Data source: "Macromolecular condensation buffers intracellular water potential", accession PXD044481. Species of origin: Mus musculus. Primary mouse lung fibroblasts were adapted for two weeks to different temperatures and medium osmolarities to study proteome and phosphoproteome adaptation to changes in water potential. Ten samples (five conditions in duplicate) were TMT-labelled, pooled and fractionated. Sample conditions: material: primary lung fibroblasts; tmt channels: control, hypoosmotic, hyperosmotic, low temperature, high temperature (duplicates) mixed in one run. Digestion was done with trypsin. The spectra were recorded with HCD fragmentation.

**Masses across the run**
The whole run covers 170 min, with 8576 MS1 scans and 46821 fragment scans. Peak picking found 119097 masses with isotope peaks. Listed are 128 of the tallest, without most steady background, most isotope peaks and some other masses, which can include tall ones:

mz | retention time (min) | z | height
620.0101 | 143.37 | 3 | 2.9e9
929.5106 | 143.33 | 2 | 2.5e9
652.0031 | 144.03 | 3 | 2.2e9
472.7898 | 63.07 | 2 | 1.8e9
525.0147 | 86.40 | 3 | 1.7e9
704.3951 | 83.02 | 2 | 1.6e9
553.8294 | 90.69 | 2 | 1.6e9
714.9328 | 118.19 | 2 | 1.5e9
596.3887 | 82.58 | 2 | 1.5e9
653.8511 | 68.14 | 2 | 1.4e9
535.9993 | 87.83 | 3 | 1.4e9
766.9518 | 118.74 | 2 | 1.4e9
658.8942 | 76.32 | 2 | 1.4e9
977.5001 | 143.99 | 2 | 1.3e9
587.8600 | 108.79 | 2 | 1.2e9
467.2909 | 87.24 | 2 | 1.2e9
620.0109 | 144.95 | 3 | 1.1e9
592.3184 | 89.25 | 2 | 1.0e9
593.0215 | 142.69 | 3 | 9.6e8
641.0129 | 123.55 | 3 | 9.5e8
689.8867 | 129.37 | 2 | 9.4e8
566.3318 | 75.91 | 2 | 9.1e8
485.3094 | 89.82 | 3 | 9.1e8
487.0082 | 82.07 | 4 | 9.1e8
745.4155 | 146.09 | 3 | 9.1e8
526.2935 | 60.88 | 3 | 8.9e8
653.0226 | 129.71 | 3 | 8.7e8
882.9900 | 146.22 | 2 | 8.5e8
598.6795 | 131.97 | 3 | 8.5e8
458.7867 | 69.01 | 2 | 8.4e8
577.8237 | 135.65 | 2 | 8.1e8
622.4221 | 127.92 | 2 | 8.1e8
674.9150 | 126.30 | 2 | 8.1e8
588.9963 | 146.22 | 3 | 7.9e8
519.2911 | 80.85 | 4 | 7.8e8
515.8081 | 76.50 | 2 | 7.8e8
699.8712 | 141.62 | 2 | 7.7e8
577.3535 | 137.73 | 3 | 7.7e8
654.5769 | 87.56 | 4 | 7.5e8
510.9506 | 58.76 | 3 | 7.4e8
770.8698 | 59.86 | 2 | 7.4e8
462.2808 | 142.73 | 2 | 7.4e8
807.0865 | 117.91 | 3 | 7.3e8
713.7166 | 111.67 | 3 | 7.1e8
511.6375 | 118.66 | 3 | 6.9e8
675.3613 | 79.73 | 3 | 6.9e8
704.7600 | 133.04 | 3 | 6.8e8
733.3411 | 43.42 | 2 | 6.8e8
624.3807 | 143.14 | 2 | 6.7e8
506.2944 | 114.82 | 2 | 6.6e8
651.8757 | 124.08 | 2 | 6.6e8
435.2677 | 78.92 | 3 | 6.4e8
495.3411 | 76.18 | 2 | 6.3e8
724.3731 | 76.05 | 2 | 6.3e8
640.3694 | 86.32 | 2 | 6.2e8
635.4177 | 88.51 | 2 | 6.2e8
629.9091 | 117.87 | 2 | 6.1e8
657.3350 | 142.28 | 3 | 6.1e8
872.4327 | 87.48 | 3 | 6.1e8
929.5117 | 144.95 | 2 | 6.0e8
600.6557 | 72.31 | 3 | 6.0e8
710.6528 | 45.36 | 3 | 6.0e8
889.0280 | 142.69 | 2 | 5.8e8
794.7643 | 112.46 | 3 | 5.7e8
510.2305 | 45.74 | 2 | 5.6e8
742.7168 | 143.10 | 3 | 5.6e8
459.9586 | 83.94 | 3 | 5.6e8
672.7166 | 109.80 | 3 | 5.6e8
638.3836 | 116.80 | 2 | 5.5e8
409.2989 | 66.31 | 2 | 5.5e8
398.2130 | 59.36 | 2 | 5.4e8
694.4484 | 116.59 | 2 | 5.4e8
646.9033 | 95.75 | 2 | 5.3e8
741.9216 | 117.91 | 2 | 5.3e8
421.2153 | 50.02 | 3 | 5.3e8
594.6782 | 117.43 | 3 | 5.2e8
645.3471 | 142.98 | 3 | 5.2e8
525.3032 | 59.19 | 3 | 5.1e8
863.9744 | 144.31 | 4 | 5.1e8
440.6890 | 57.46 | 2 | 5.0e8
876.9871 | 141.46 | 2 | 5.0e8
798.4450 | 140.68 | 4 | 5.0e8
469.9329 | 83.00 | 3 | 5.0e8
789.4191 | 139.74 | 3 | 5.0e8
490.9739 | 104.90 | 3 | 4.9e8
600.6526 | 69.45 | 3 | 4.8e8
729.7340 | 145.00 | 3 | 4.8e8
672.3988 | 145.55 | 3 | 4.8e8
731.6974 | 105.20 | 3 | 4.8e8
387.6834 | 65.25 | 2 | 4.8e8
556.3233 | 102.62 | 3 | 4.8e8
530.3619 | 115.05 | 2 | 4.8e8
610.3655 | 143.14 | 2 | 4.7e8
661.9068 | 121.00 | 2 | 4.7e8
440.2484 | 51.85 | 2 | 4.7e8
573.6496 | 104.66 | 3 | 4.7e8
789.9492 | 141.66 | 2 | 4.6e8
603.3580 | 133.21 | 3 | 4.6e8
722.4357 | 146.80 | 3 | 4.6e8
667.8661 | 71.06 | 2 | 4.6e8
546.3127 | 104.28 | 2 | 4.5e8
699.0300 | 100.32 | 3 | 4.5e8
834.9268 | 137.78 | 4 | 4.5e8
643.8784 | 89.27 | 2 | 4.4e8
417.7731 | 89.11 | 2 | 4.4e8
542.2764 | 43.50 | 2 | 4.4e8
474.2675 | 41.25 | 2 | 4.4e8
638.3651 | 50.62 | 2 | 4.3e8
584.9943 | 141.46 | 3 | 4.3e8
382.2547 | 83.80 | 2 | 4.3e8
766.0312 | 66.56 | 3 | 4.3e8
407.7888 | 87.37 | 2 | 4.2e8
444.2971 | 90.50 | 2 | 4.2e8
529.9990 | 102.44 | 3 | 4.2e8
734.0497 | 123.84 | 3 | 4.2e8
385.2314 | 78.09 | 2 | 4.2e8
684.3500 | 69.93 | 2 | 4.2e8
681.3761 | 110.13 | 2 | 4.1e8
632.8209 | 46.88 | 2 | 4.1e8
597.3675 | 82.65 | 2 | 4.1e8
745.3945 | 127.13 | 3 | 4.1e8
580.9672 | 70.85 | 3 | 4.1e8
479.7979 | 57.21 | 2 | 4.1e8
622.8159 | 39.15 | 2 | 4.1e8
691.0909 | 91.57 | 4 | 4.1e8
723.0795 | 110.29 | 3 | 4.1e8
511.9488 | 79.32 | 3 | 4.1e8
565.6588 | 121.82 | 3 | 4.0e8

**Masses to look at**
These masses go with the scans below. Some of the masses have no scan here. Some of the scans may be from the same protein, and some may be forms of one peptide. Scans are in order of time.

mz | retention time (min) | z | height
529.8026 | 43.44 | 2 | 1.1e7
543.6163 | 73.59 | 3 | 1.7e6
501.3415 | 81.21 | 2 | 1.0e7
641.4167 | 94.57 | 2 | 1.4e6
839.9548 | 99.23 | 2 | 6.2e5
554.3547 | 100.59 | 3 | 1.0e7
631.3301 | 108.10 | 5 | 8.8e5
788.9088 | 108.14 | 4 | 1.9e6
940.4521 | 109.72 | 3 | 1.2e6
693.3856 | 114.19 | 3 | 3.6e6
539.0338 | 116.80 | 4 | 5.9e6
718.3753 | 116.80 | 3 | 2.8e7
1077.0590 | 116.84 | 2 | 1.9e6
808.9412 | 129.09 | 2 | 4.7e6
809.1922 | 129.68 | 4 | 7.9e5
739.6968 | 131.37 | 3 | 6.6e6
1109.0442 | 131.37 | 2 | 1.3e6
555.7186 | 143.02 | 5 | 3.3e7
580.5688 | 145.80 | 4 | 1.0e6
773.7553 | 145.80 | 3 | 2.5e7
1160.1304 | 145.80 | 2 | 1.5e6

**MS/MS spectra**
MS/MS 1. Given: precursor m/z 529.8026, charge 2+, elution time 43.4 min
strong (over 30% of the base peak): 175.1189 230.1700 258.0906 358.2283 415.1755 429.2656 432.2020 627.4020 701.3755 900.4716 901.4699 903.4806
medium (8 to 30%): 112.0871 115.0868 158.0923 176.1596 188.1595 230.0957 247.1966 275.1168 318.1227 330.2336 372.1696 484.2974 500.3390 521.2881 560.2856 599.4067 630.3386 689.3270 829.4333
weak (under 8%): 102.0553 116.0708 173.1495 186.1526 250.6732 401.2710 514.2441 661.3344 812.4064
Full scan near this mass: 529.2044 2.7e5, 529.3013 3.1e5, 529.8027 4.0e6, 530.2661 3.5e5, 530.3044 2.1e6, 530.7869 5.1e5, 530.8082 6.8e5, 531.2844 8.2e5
Explained peaks: 175.1189 (y1), 432.2020 (y3), 630.3386 (y5), 701.3755 (y6), 358.2283 (b1), 429.2656 (b2), 627.4020 (b4), 158.0923 (y1-NH3), 318.1227 (y2-NH3), 415.1755 (y3-NH3), 514.2441 (y4-NH3), 330.2336 (a1), 401.2710 (a2), 500.3390 (a3), 599.4067 (a4), 521.2881 (prec-NH3²⁺), 230.0957 (internal-PC[Carbamidomethyl]-CO), 258.0906 (internal-PC[Carbamidomethyl]), 112.0871 (immonium R-NH3), 230.1700 (intact tag)
Hits:
1. [TMT6plex]-QAVVPC[Carbamidomethyl]R, 90%
Protein: Platelet-derived growth factor receptor-like protein (Pdgfrl, Q6PE55)

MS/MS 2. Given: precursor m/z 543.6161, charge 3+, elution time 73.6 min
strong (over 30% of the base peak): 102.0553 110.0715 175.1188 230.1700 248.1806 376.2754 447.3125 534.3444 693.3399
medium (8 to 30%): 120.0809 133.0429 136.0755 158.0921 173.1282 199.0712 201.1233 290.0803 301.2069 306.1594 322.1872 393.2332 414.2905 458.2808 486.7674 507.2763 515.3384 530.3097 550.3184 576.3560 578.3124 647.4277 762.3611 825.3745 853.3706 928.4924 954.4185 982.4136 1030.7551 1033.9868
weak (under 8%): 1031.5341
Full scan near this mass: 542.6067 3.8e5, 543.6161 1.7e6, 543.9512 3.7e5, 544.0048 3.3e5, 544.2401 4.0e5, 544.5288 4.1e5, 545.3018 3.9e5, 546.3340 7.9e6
Explained peaks: 376.2754 (y1), 447.3125 (y2), 534.3444 (y3), 647.4277 (y4), 393.2332 (b1), 507.2763 (b2), 578.3124 (b3), 693.3399 (b4), 853.3706 (b5), 982.4136 (b6), 550.3184 (a3), 825.3745 (a5), 954.4185 (a6), 173.1282 (internal-LS-CO), 201.1233 (internal-LS), 290.0803 (internal-C[Carbamidomethyl]E), 102.0553 (immonium E), 133.0429 (immonium C(cam)), 136.0755 (immonium Y), 230.1700 (intact tag)
Hits:
1. [TMT6plex]-YNADC[Carbamidomethyl]ELSAK[TMT6plex], 99%
Protein: Metaxin (Mtx3, D3YTP3)

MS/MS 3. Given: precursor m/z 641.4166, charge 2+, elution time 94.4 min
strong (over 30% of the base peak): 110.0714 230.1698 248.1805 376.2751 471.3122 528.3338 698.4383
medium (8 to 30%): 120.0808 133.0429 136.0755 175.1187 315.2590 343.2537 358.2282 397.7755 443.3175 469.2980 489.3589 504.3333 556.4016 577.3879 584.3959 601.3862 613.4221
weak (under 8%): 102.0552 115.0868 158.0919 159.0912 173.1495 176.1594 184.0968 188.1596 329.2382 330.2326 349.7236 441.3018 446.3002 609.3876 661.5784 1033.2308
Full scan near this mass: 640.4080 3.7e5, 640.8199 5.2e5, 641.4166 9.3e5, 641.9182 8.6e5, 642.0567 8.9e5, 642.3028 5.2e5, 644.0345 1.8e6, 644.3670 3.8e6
Explained peaks: 376.2751 (y1), 504.3333 (y3), 601.3862 (y4), 698.4383 (y5), 349.7236 (y5²⁺), 343.2537 (b1), 471.3122 (b2), 584.3959 (b3), 315.2590 (a1), 443.3175 (a2), 556.4016 (a3), 230.1698 (intact tag)
Hits:
1. [TMT6plex]-LQLPPGAK[TMT6plex], 99%
Protein: NHL repeat-containing protein 2 (Nhlrc2, Q8BZW8)

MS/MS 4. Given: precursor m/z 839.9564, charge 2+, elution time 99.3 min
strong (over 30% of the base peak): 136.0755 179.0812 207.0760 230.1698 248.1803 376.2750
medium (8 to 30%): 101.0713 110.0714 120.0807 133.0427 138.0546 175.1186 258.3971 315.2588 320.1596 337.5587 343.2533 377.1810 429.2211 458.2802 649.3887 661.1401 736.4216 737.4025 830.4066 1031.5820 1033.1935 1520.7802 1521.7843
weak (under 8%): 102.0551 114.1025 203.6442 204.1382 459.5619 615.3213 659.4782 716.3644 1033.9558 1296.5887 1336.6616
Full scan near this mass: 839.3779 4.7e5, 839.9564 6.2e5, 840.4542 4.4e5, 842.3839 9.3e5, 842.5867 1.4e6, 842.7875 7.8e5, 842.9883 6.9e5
Explained peaks: 376.2750 (y1), 649.3887 (y3), 736.4216 (y4), 1336.6616 (y9), 343.2533 (b1), 458.2802 (b2), 716.3644 (b4), 830.4066 (b5), 315.2588 (a1), 102.0551 (immonium E), 133.0427 (immonium C(cam)), 230.1698 (intact tag)
Hits:
1. [TMT6plex]-IDEENLSC[Carbamidomethyl]IK[TMT6plex], 99%
Protein: Purine nucleoside phosphorylase LACC1 (Lacc1, Q8BZT9)

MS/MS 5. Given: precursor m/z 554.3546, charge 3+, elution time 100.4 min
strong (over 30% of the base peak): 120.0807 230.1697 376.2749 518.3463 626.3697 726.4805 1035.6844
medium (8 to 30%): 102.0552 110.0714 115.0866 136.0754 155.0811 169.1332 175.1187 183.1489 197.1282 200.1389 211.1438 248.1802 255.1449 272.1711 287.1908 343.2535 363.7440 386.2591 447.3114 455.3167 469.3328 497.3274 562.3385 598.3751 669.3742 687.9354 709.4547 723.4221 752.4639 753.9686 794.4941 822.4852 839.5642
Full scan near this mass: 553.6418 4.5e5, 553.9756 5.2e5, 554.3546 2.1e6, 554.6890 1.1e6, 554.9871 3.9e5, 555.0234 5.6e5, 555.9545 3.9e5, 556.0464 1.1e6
Explained peaks: 175.1187 (y1), 272.1711 (y2), 726.4805 (y4), 363.7440 (y4²⁺), 839.5642 (y5), 1035.6844 (y7), 518.3463 (y7²⁺), 687.9354 (y10²⁺), 287.1908 (b1), 497.3274 (b3), 626.3697 (b4), 723.4221 (b5), 822.4852 (b6), 255.1449 (y2-NH3), 709.4547 (y4-NH3), 469.3328 (a3), 598.3751 (a4), 794.4941 (a6), 169.1332 (internal-PV-CO), 183.1489 (internal-PL-CO), 197.1282 (internal-PV), 211.1438 (internal-PL), 455.3167 (internal-PK[TMT6plex]), 102.0552 (immonium E), 230.1697 (intact tag)
Hits:
1. [TMT6plex]-GPLEPVLPK[TMT6plex]PR, 99%
Protein: RanBP-type and C3HC4-type zinc finger-containing protein 1 (Rbck1, Q9WUB0)

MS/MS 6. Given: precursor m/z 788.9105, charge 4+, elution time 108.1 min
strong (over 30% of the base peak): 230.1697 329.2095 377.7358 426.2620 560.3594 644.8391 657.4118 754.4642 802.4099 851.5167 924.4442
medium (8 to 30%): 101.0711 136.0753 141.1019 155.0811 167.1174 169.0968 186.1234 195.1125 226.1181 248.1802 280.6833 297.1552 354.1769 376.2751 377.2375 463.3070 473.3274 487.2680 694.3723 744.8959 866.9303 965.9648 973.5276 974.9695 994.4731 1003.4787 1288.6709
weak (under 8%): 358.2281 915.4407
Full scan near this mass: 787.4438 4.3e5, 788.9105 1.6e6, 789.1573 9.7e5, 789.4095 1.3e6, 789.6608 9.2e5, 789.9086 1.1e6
Explained peaks: 376.2751 (y1), 463.3070 (y2), 560.3594 (y3), 280.6833 (y3²⁺), 657.4118 (y4), 329.2095 (y4²⁺), 754.4642 (y5), 377.7358 (y5²⁺), 851.5167 (y6), 426.2620 (y6²⁺), 377.2375 (b1), 973.5276 (b6), 487.2680 (b6²⁺), 1288.6709 (b9), 644.8391 (b9²⁺), 694.3723 (b10²⁺), 744.8959 (b11²⁺), 802.4099 (b12²⁺), 866.9303 (b13²⁺), 924.4442 (b14²⁺), 974.9695 (b15²⁺), 1003.4787 (b16²⁺), 915.4407 (b14-H2O²⁺), 965.9648 (b15-H2O²⁺), 994.4731 (b16-H2O²⁺), 141.1019 (internal-PA-CO), 155.0811 (internal-GP), 167.1174 (internal-PP-CO), 169.0968 (internal-PA), 195.1125 (internal-PP), 226.1181 (internal-QP), 297.1552 (internal-PAQ), 354.1769 (internal-GPAQ), 101.0711 (immonium Q), 230.1697 (intact tag)
Hits:
1. [TMT6plex]-FPVREDLSDVTDEDTGPAQPPPPSK[TMT6plex], 99%
Protein: Rab-like protein 6 (Rabl6, Q5U3K5)

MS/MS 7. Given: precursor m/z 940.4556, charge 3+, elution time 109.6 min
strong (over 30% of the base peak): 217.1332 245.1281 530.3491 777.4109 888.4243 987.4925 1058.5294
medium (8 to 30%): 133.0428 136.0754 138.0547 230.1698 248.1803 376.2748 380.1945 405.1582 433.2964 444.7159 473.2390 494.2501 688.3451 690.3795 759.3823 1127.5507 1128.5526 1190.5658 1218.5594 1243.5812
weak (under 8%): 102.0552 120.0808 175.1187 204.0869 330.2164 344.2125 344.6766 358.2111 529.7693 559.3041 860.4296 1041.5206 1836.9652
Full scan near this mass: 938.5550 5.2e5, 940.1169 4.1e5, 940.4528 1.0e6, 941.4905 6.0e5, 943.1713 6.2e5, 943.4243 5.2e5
Explained peaks: 376.2748 (y1), 433.2964 (y2), 530.3491 (y3), 690.3795 (y4), 777.4109 (y5), 1041.5206 (y7), 1128.5526 (y8), 1243.5812 (y9), 344.2125 (b1), 559.3041 (b3), 688.3451 (b4), 759.3823 (b5), 888.4243 (b6), 987.4925 (b7), 1058.5294 (b8), 1218.5594 (b9), 860.4296 (a6), 1190.5658 (a9), 217.1332 (internal-PF-CO), 245.1281 (internal-PF), 358.2111 (internal-PFI), 405.1582 (internal-C[Carbamidomethyl]PF), 473.2390 (internal-PFID), 102.0552 (immonium E), 120.0808 (immonium F), 133.0428 (immonium C(cam)), 136.0754 (immonium Y), 230.1698 (intact tag)
Hits:
1. [TMT6plex]-NSQEAEVAC[Carbamidomethyl]PFIDSTYSC[Carbamidomethyl]PGK[TMT6plex] selected as M+1, 99%
Protein: RanBP-type and C3HC4-type zinc finger-containing protein 1 (Rbck1, Q9WUB0)

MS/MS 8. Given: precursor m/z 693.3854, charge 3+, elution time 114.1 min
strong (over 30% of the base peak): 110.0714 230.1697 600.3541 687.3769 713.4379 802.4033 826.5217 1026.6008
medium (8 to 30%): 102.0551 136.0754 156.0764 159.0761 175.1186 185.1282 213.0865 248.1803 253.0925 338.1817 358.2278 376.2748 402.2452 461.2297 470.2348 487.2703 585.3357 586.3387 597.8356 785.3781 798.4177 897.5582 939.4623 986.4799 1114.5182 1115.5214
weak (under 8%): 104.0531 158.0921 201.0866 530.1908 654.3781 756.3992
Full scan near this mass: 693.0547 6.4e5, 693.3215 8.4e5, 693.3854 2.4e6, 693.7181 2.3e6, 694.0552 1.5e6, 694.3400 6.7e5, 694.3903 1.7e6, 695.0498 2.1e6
Explained peaks: 175.1186 (y1), 402.2452 (y3), 687.3769 (y6), 802.4033 (y7), 939.4623 (y8), 470.2348 (y8²⁺), 358.2278 (b1), 487.2703 (b2), 600.3541 (b3), 713.4379 (b4), 826.5217 (b5), 897.5582 (b6), 1026.6008 (b7), 158.0921 (y1-NH3), 785.3781 (y7-NH3), 461.2297 (y8-H2O²⁺), 185.1282 (internal-LA), 201.0866 (internal-AE), 253.0925 (internal-HN[Deamidated]), 102.0551 (immonium E), 110.0714 (immonium H), 230.1697 (intact tag)
Hits:
1. [TMT6plex]-QELILAEIHN[Deamidated]GVEQVR, 99%
Protein: Aminoacyl tRNA synthase complex-interacting multifunctional protein 1 (Aimp1, P31230)

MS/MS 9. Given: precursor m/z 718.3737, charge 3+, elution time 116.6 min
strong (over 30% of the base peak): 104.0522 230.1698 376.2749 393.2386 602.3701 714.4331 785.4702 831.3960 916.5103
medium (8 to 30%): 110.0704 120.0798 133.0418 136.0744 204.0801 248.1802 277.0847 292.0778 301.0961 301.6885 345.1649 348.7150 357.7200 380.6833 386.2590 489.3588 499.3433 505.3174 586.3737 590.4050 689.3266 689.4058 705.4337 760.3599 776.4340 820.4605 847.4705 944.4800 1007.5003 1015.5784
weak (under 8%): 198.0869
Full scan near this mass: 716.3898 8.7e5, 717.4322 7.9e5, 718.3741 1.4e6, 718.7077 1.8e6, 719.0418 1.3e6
Explained peaks: 376.2749 (y1), 505.3174 (y2), 602.3701 (y3), 301.6885 (y3²⁺), 689.4058 (y4), 776.4340 (y5), 847.4705 (y6), 1007.5003 (y7), 386.2590 (b2), 499.3433 (b3), 586.3737 (b4), 714.4331 (b5), 785.4702 (b6), 916.5103 (b7), 1015.5784 (b8), 292.0778 (internal-MC[Carbamidomethyl]), 104.0522 (immonium M), 133.0418 (immonium C(cam)), 230.1698 (intact tag)
Hits:
1. [TMT6plex]-GVLSQAMVMC[Carbamidomethyl]ASSPEK[TMT6plex], 99%
Protein: Aminoacyl tRNA synthase complex-interacting multifunctional protein 1 (Aimp1, P31230)
Likely interfering peptide: [TMT6plex]-C[Carbamidomethyl]GNQAAIM[Oxidation]ELDDTLK[TMT6plex] (3+, m/z 718.37): 489.3588 (y2), 590.4050 (y3), 689.3266 (b4), 705.4337 (y4), 760.3599 (b5), 820.4605 (y5), 831.3960 (b6), 944.4800 (b7)

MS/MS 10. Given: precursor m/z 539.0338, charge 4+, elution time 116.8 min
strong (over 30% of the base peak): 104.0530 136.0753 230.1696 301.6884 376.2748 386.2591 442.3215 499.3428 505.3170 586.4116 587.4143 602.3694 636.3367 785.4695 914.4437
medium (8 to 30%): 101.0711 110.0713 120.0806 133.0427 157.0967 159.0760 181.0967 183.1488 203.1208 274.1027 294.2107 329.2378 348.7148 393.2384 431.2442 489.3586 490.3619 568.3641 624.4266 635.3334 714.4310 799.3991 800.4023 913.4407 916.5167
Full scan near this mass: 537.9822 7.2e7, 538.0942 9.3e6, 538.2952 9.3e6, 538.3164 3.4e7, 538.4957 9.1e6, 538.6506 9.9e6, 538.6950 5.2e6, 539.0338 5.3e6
The same neutral mass as scan 9, at another charge and at about the same time. Shared peaks include that scan's b3, b5, b6, b7, y1, y2, y3 and y3²⁺.
Explained peaks: 376.2748 (y1), 505.3170 (y2), 602.3694 (y3), 301.6884 (y3²⁺), 386.2591 (b2), 499.3428 (b3), 714.4310 (b5), 785.4695 (b6), 916.5167 (b7), 568.3641 (b4-H2O), 101.0711 (immonium Q), 104.0530 (immonium M), 133.0427 (immonium C(cam)), 230.1696 (intact tag)
Hits:
1. [TMT6plex]-GVLSQAMVMC[Carbamidomethyl]ASSPEK[TMT6plex], 99%
Protein: Aminoacyl tRNA synthase complex-interacting multifunctional protein 1 (Aimp1, P31230)

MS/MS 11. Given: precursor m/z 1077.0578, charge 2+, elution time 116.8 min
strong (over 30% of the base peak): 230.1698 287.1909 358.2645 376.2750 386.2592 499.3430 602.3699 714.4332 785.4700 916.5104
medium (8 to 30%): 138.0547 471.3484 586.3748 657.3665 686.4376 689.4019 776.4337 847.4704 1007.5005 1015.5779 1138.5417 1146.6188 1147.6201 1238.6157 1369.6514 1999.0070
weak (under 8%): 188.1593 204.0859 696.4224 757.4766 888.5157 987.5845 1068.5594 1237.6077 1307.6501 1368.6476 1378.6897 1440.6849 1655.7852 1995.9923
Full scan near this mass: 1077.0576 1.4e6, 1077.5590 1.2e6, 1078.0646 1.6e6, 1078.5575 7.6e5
Same neutral mass as scan 9, in a different charge state and at about the same time. Shared peaks include that scan's b7, b8, y1, y3, y4, y5, y6 and y7.
Explained peaks: 376.2750 (y1), 602.3699 (y3), 689.4019 (y4), 776.4337 (y5), 847.4704 (y6), 1007.5005 (y7), 1138.5417 (y8), 1237.6077 (y9), 1368.6476 (y10), 287.1909 (b1), 386.2592 (b2), 499.3430 (b3), 586.3748 (b4), 714.4332 (b5), 785.4700 (b6), 916.5104 (b7), 1015.5779 (b8), 1146.6188 (b9), 696.4224 (b5-H2O), 358.2645 (a2), 471.3484 (a3), 686.4376 (a5), 757.4766 (a6), 888.5157 (a7), 987.5845 (a8), 230.1698 (intact tag), 1147.6201 (b9 M+1), 1238.6157 (y9 M+1)
Hits:
1. [TMT6plex]-GVLSQAMVMC[Carbamidomethyl]ASSPEK[TMT6plex], 99%
Protein: Aminoacyl tRNA synthase complex-interacting multifunctional protein 1 (Aimp1, P31230)

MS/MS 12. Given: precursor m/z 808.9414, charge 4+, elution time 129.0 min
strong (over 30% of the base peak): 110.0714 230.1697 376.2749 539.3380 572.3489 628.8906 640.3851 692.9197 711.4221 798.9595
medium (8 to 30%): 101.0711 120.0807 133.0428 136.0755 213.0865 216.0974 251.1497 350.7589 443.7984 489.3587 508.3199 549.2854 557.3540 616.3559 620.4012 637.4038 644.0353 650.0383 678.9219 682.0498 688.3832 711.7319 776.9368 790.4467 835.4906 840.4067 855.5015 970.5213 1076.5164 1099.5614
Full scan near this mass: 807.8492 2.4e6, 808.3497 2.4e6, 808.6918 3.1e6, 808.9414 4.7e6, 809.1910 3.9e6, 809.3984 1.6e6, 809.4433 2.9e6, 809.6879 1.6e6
Explained peaks: 376.2749 (y1), 539.3380 (y2), 640.3851 (y3), 711.4221 (y4), 970.5213 (y6), 1099.5614 (y7), 350.7589 (b2²⁺), 443.7984 (b3²⁺), 508.3199 (b4²⁺), 572.3489 (b5²⁺), 628.8906 (b6²⁺), 692.9197 (b7²⁺), 798.9595 (b9²⁺), 855.5015 (b10²⁺), 616.3559 (b11³⁺), 650.0383 (b12³⁺), 711.7319 (b14³⁺), 790.4467 (b9-NH3²⁺), 213.0865 (internal-PD), 216.0974 (internal-TN), 251.1497 (internal-LH), 101.0711 (immonium Q), 110.0714 (immonium H), 133.0428 (immonium C(cam)), 136.0755 (immonium Y), 230.1697 (intact tag)
Hits:
1. [TMT6plex]-K[TMT6plex]IWEQIQPDLHTNAEC[Carbamidomethyl]VATYK[TMT6plex] selected as M+1, 98%
Protein: Aminoacyl tRNA synthase complex-interacting multifunctional protein 1 (Aimp1, P31230)

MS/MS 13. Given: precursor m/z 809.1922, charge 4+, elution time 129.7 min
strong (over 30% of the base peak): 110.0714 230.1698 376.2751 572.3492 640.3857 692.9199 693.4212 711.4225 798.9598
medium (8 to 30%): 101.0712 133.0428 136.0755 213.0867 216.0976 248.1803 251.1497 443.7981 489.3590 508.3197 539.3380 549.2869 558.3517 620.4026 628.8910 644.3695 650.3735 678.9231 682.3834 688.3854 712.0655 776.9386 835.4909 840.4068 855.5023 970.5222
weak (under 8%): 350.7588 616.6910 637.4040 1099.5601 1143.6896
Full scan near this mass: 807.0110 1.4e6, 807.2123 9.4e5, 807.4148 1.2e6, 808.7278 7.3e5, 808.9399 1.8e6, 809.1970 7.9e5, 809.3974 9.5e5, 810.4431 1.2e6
Explained peaks: 376.2751 (y1), 539.3380 (y2), 640.3857 (y3), 711.4225 (y4), 970.5222 (y6), 1099.5601 (y7), 350.7588 (b2²⁺), 443.7981 (b3²⁺), 508.3197 (b4²⁺), 1143.6896 (b5), 572.3492 (b5²⁺), 628.8910 (b6²⁺), 692.9199 (b7²⁺), 798.9598 (b9²⁺), 855.5023 (b10²⁺), 213.0867 (internal-PD), 216.0976 (internal-TN), 251.1497 (internal-LH), 101.0712 (immonium Q), 110.0714 (immonium H), 133.0428 (immonium C(cam)), 136.0755 (immonium Y), 230.1698 (intact tag), 693.4212 (b7²⁺ M+1)
Hits:
1. [TMT6plex]-K[TMT6plex]IWEQIQPDLHTNAEC[Carbamidomethyl]VATYK[TMT6plex] selected as M+2, 98%
Protein: Aminoacyl tRNA synthase complex-interacting multifunctional protein 1 (Aimp1, P31230)

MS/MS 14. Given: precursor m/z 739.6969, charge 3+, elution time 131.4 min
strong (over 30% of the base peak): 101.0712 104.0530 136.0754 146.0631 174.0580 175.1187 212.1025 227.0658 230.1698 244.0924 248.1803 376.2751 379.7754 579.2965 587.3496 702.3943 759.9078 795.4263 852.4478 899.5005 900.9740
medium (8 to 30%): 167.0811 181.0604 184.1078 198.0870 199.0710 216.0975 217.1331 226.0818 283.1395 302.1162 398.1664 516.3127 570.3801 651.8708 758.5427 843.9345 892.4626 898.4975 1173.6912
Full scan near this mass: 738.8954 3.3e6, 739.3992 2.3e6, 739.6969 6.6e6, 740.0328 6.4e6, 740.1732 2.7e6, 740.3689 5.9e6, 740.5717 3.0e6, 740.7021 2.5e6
Explained peaks: 376.2751 (y1), 758.5427 (y4), 379.7754 (y4²⁺), 1173.6912 (y7), 587.3496 (y7²⁺), 651.8708 (y8²⁺), 702.3943 (y9²⁺), 759.9078 (y10²⁺), 795.4263 (y11²⁺), 852.4478 (y12²⁺), 900.9740 (y13²⁺), 174.0580 (b1), 302.1162 (b2), 843.9345 (y12-NH3²⁺), 892.4626 (y13-NH3²⁺), 146.0631 (a1), 184.1078 (internal-PN-CO), 212.1025 (internal-PN), 216.0975 (internal-QD-CO), 244.0924 (internal-QD), 283.1395 (internal-PNA), 398.1664 (internal-DPNA), 101.0712 (immonium Q), 104.0530 (immonium M), 230.1698 (intact tag)
Hits:
1. [Acetyl]-MQDPNADTEWNDILRK[TMT6plex], 99%
Protein: Phosducin-like protein 3 (Pdcl3, Q8BVF2)

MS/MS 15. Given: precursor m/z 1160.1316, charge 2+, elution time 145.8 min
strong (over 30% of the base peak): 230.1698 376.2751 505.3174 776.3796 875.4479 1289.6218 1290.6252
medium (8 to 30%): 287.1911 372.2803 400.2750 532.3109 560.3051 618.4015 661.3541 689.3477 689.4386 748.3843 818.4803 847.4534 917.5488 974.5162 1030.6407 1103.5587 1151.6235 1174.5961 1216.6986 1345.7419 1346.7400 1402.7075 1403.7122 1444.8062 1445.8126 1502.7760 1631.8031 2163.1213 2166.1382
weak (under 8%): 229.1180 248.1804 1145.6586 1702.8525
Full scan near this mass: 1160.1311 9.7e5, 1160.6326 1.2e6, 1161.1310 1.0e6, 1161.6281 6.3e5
Explained peaks: 376.2751 (y1), 505.3174 (y2), 618.4015 (y3), 689.4386 (y4), 818.4803 (y5), 917.5488 (y6), 1030.6407 (y7), 1145.6586 (y8), 1216.6986 (y9), 1345.7419 (y10), 1444.8062 (y11), 287.1911 (b1), 400.2750 (b2), 560.3051 (b3), 689.3477 (b4), 776.3796 (b5), 875.4479 (b6), 974.5162 (b7), 1103.5587 (b8), 1174.5961 (b9), 1289.6218 (b10), 1402.7075 (b11), 372.2803 (a2), 532.3109 (a3), 661.3541 (a4), 748.3843 (a5), 847.4534 (a6), 1151.6235 (prec-NH3²⁺), 229.1180 (internal-VE), 230.1698 (intact tag), 1290.6252 (b10 M+1), 1346.7400 (y10 M+1), 1403.7122 (b11 M+1), 1445.8126 (y11 M+1)
Hits:
1. [TMT6plex]-GLC[Carbamidomethyl]ESVVEADLVEALEK[TMT6plex], 99%
Protein: Heterogeneous nuclear ribonucleoprotein L-like (Hnrnpll, Q921F4)

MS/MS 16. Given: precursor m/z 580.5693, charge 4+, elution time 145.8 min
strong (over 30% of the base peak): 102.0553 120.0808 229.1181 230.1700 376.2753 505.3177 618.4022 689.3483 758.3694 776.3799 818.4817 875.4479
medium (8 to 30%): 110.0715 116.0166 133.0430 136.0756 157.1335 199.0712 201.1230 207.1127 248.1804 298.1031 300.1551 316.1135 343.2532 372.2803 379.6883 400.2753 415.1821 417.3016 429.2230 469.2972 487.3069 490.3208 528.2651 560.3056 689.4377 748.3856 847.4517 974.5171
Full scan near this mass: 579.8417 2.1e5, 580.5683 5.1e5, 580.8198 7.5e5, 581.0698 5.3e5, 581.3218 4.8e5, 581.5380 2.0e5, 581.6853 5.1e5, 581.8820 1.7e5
The same neutral mass as scan 15, in a different charge state and at about the same time. The peaks in common include scan 15's b5, b6, b7, y1, y2, y3, y4 and y5.
Explained peaks: 376.2753 (y1), 505.3177 (y2), 618.4022 (y3), 689.4377 (y4), 818.4817 (y5), 400.2753 (b2), 560.3056 (b3), 689.3483 (b4), 776.3799 (b5), 875.4479 (b6), 974.5171 (b7), 487.3069 (y2-H2O), 758.3694 (b5-H2O), 372.2803 (a2), 748.3856 (a5), 847.4517 (a6), 201.1230 (internal-VE-CO), 229.1181 (internal-VE), 298.1031 (internal-EAD-H2O), 300.1551 (internal-VEA), 316.1135 (internal-EAD), 415.1821 (internal-VEAD), 102.0553 (immonium E), 133.0430 (immonium C(cam)), 230.1700 (intact tag)
Hits:
1. [TMT6plex]-GLC[Carbamidomethyl]ESVVEADLVEALEK[TMT6plex], 99%
Protein: Heterogeneous nuclear ribonucleoprotein L-like (Hnrnpll, Q921F4)

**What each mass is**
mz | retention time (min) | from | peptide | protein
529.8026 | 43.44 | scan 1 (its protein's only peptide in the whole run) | [TMT6plex]-QAVVPC[Carbamidomethyl]R | Pdgfrl (rests on one peptide)
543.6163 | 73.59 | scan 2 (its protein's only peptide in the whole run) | [TMT6plex]-YNADC[Carbamidomethyl]ELSAK[TMT6plex] | Mtx3 (rests on one peptide)
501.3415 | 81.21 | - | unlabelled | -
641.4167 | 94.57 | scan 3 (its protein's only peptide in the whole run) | [TMT6plex]-LQLPPGAK[TMT6plex] | Nhlrc2 (rests on one peptide)
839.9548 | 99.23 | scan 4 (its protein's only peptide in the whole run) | [TMT6plex]-IDEENLSC[Carbamidomethyl]IK[TMT6plex] | Lacc1 (rests on one peptide)
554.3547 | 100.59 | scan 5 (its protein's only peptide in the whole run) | [TMT6plex]-GPLEPVLPK[TMT6plex]PR | Rbck1 (rests on one peptide)
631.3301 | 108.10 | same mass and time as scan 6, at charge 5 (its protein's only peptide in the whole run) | [TMT6plex]-FPVREDLSDVTDEDTGPAQPPPPSK[TMT6plex] | Rabl6 (rests on one peptide)
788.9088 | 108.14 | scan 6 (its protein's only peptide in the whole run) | [TMT6plex]-FPVREDLSDVTDEDTGPAQPPPPSK[TMT6plex] | Rabl6 (rests on one peptide)
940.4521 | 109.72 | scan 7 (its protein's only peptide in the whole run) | [TMT6plex]-NSQEAEVAC[Carbamidomethyl]PFIDSTYSC[Carbamidomethyl]PGK[TMT6plex] selected as M+1 | Rbck1 (rests on one peptide)
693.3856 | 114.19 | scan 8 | [TMT6plex]-QELILAEIHN[Deamidated]GVEQVR | Aimp1
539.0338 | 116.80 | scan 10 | [TMT6plex]-GVLSQAMVMC[Carbamidomethyl]ASSPEK[TMT6plex] | Aimp1
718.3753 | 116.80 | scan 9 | [TMT6plex]-GVLSQAMVMC[Carbamidomethyl]ASSPEK[TMT6plex] | Aimp1
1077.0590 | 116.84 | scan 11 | [TMT6plex]-GVLSQAMVMC[Carbamidomethyl]ASSPEK[TMT6plex] | Aimp1
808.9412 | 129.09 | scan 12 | [TMT6plex]-K[TMT6plex]IWEQIQPDLHTNAEC[Carbamidomethyl]VATYK[TMT6plex] selected as M+1 | Aimp1
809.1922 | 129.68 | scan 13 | [TMT6plex]-K[TMT6plex]IWEQIQPDLHTNAEC[Carbamidomethyl]VATYK[TMT6plex] selected as M+2 | Aimp1
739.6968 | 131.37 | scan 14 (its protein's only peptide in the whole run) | [Acetyl]-MQDPNADTEWNDILRK[TMT6plex] | Pdcl3 (rests on one peptide)
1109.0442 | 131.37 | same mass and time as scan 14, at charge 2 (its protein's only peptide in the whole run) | [Acetyl]-MQDPNADTEWNDILRK[TMT6plex] | Pdcl3 (rests on one peptide)
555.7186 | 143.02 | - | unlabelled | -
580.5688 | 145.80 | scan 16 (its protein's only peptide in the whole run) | [TMT6plex]-GLC[Carbamidomethyl]ESVVEADLVEALEK[TMT6plex] | Hnrnpll (rests on one peptide)
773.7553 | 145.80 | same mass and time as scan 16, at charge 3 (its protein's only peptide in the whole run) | [TMT6plex]-GLC[Carbamidomethyl]ESVVEADLVEALEK[TMT6plex] | Hnrnpll (rests on one peptide)
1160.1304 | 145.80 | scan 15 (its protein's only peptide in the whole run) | [TMT6plex]-GLC[Carbamidomethyl]ESVVEADLVEALEK[TMT6plex] | Hnrnpll (rests on one peptide)

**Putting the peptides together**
- Scans 5 and 7: 2 peptides of RanBP-type and C3HC4-type zinc finger-containing protein 1 (Rbck1, Q9WUB0). These scans cover residues 166-176 and 313-333 of its 508 residues.
- Scans 8, 9, 10, 11, 12 and 13: 3 peptides of Aminoacyl tRNA synthase complex-interacting multifunctional protein 1 (Aimp1, P31230). These scans cover residues 64-79, 218-233 and 267-287 of its 310 residues.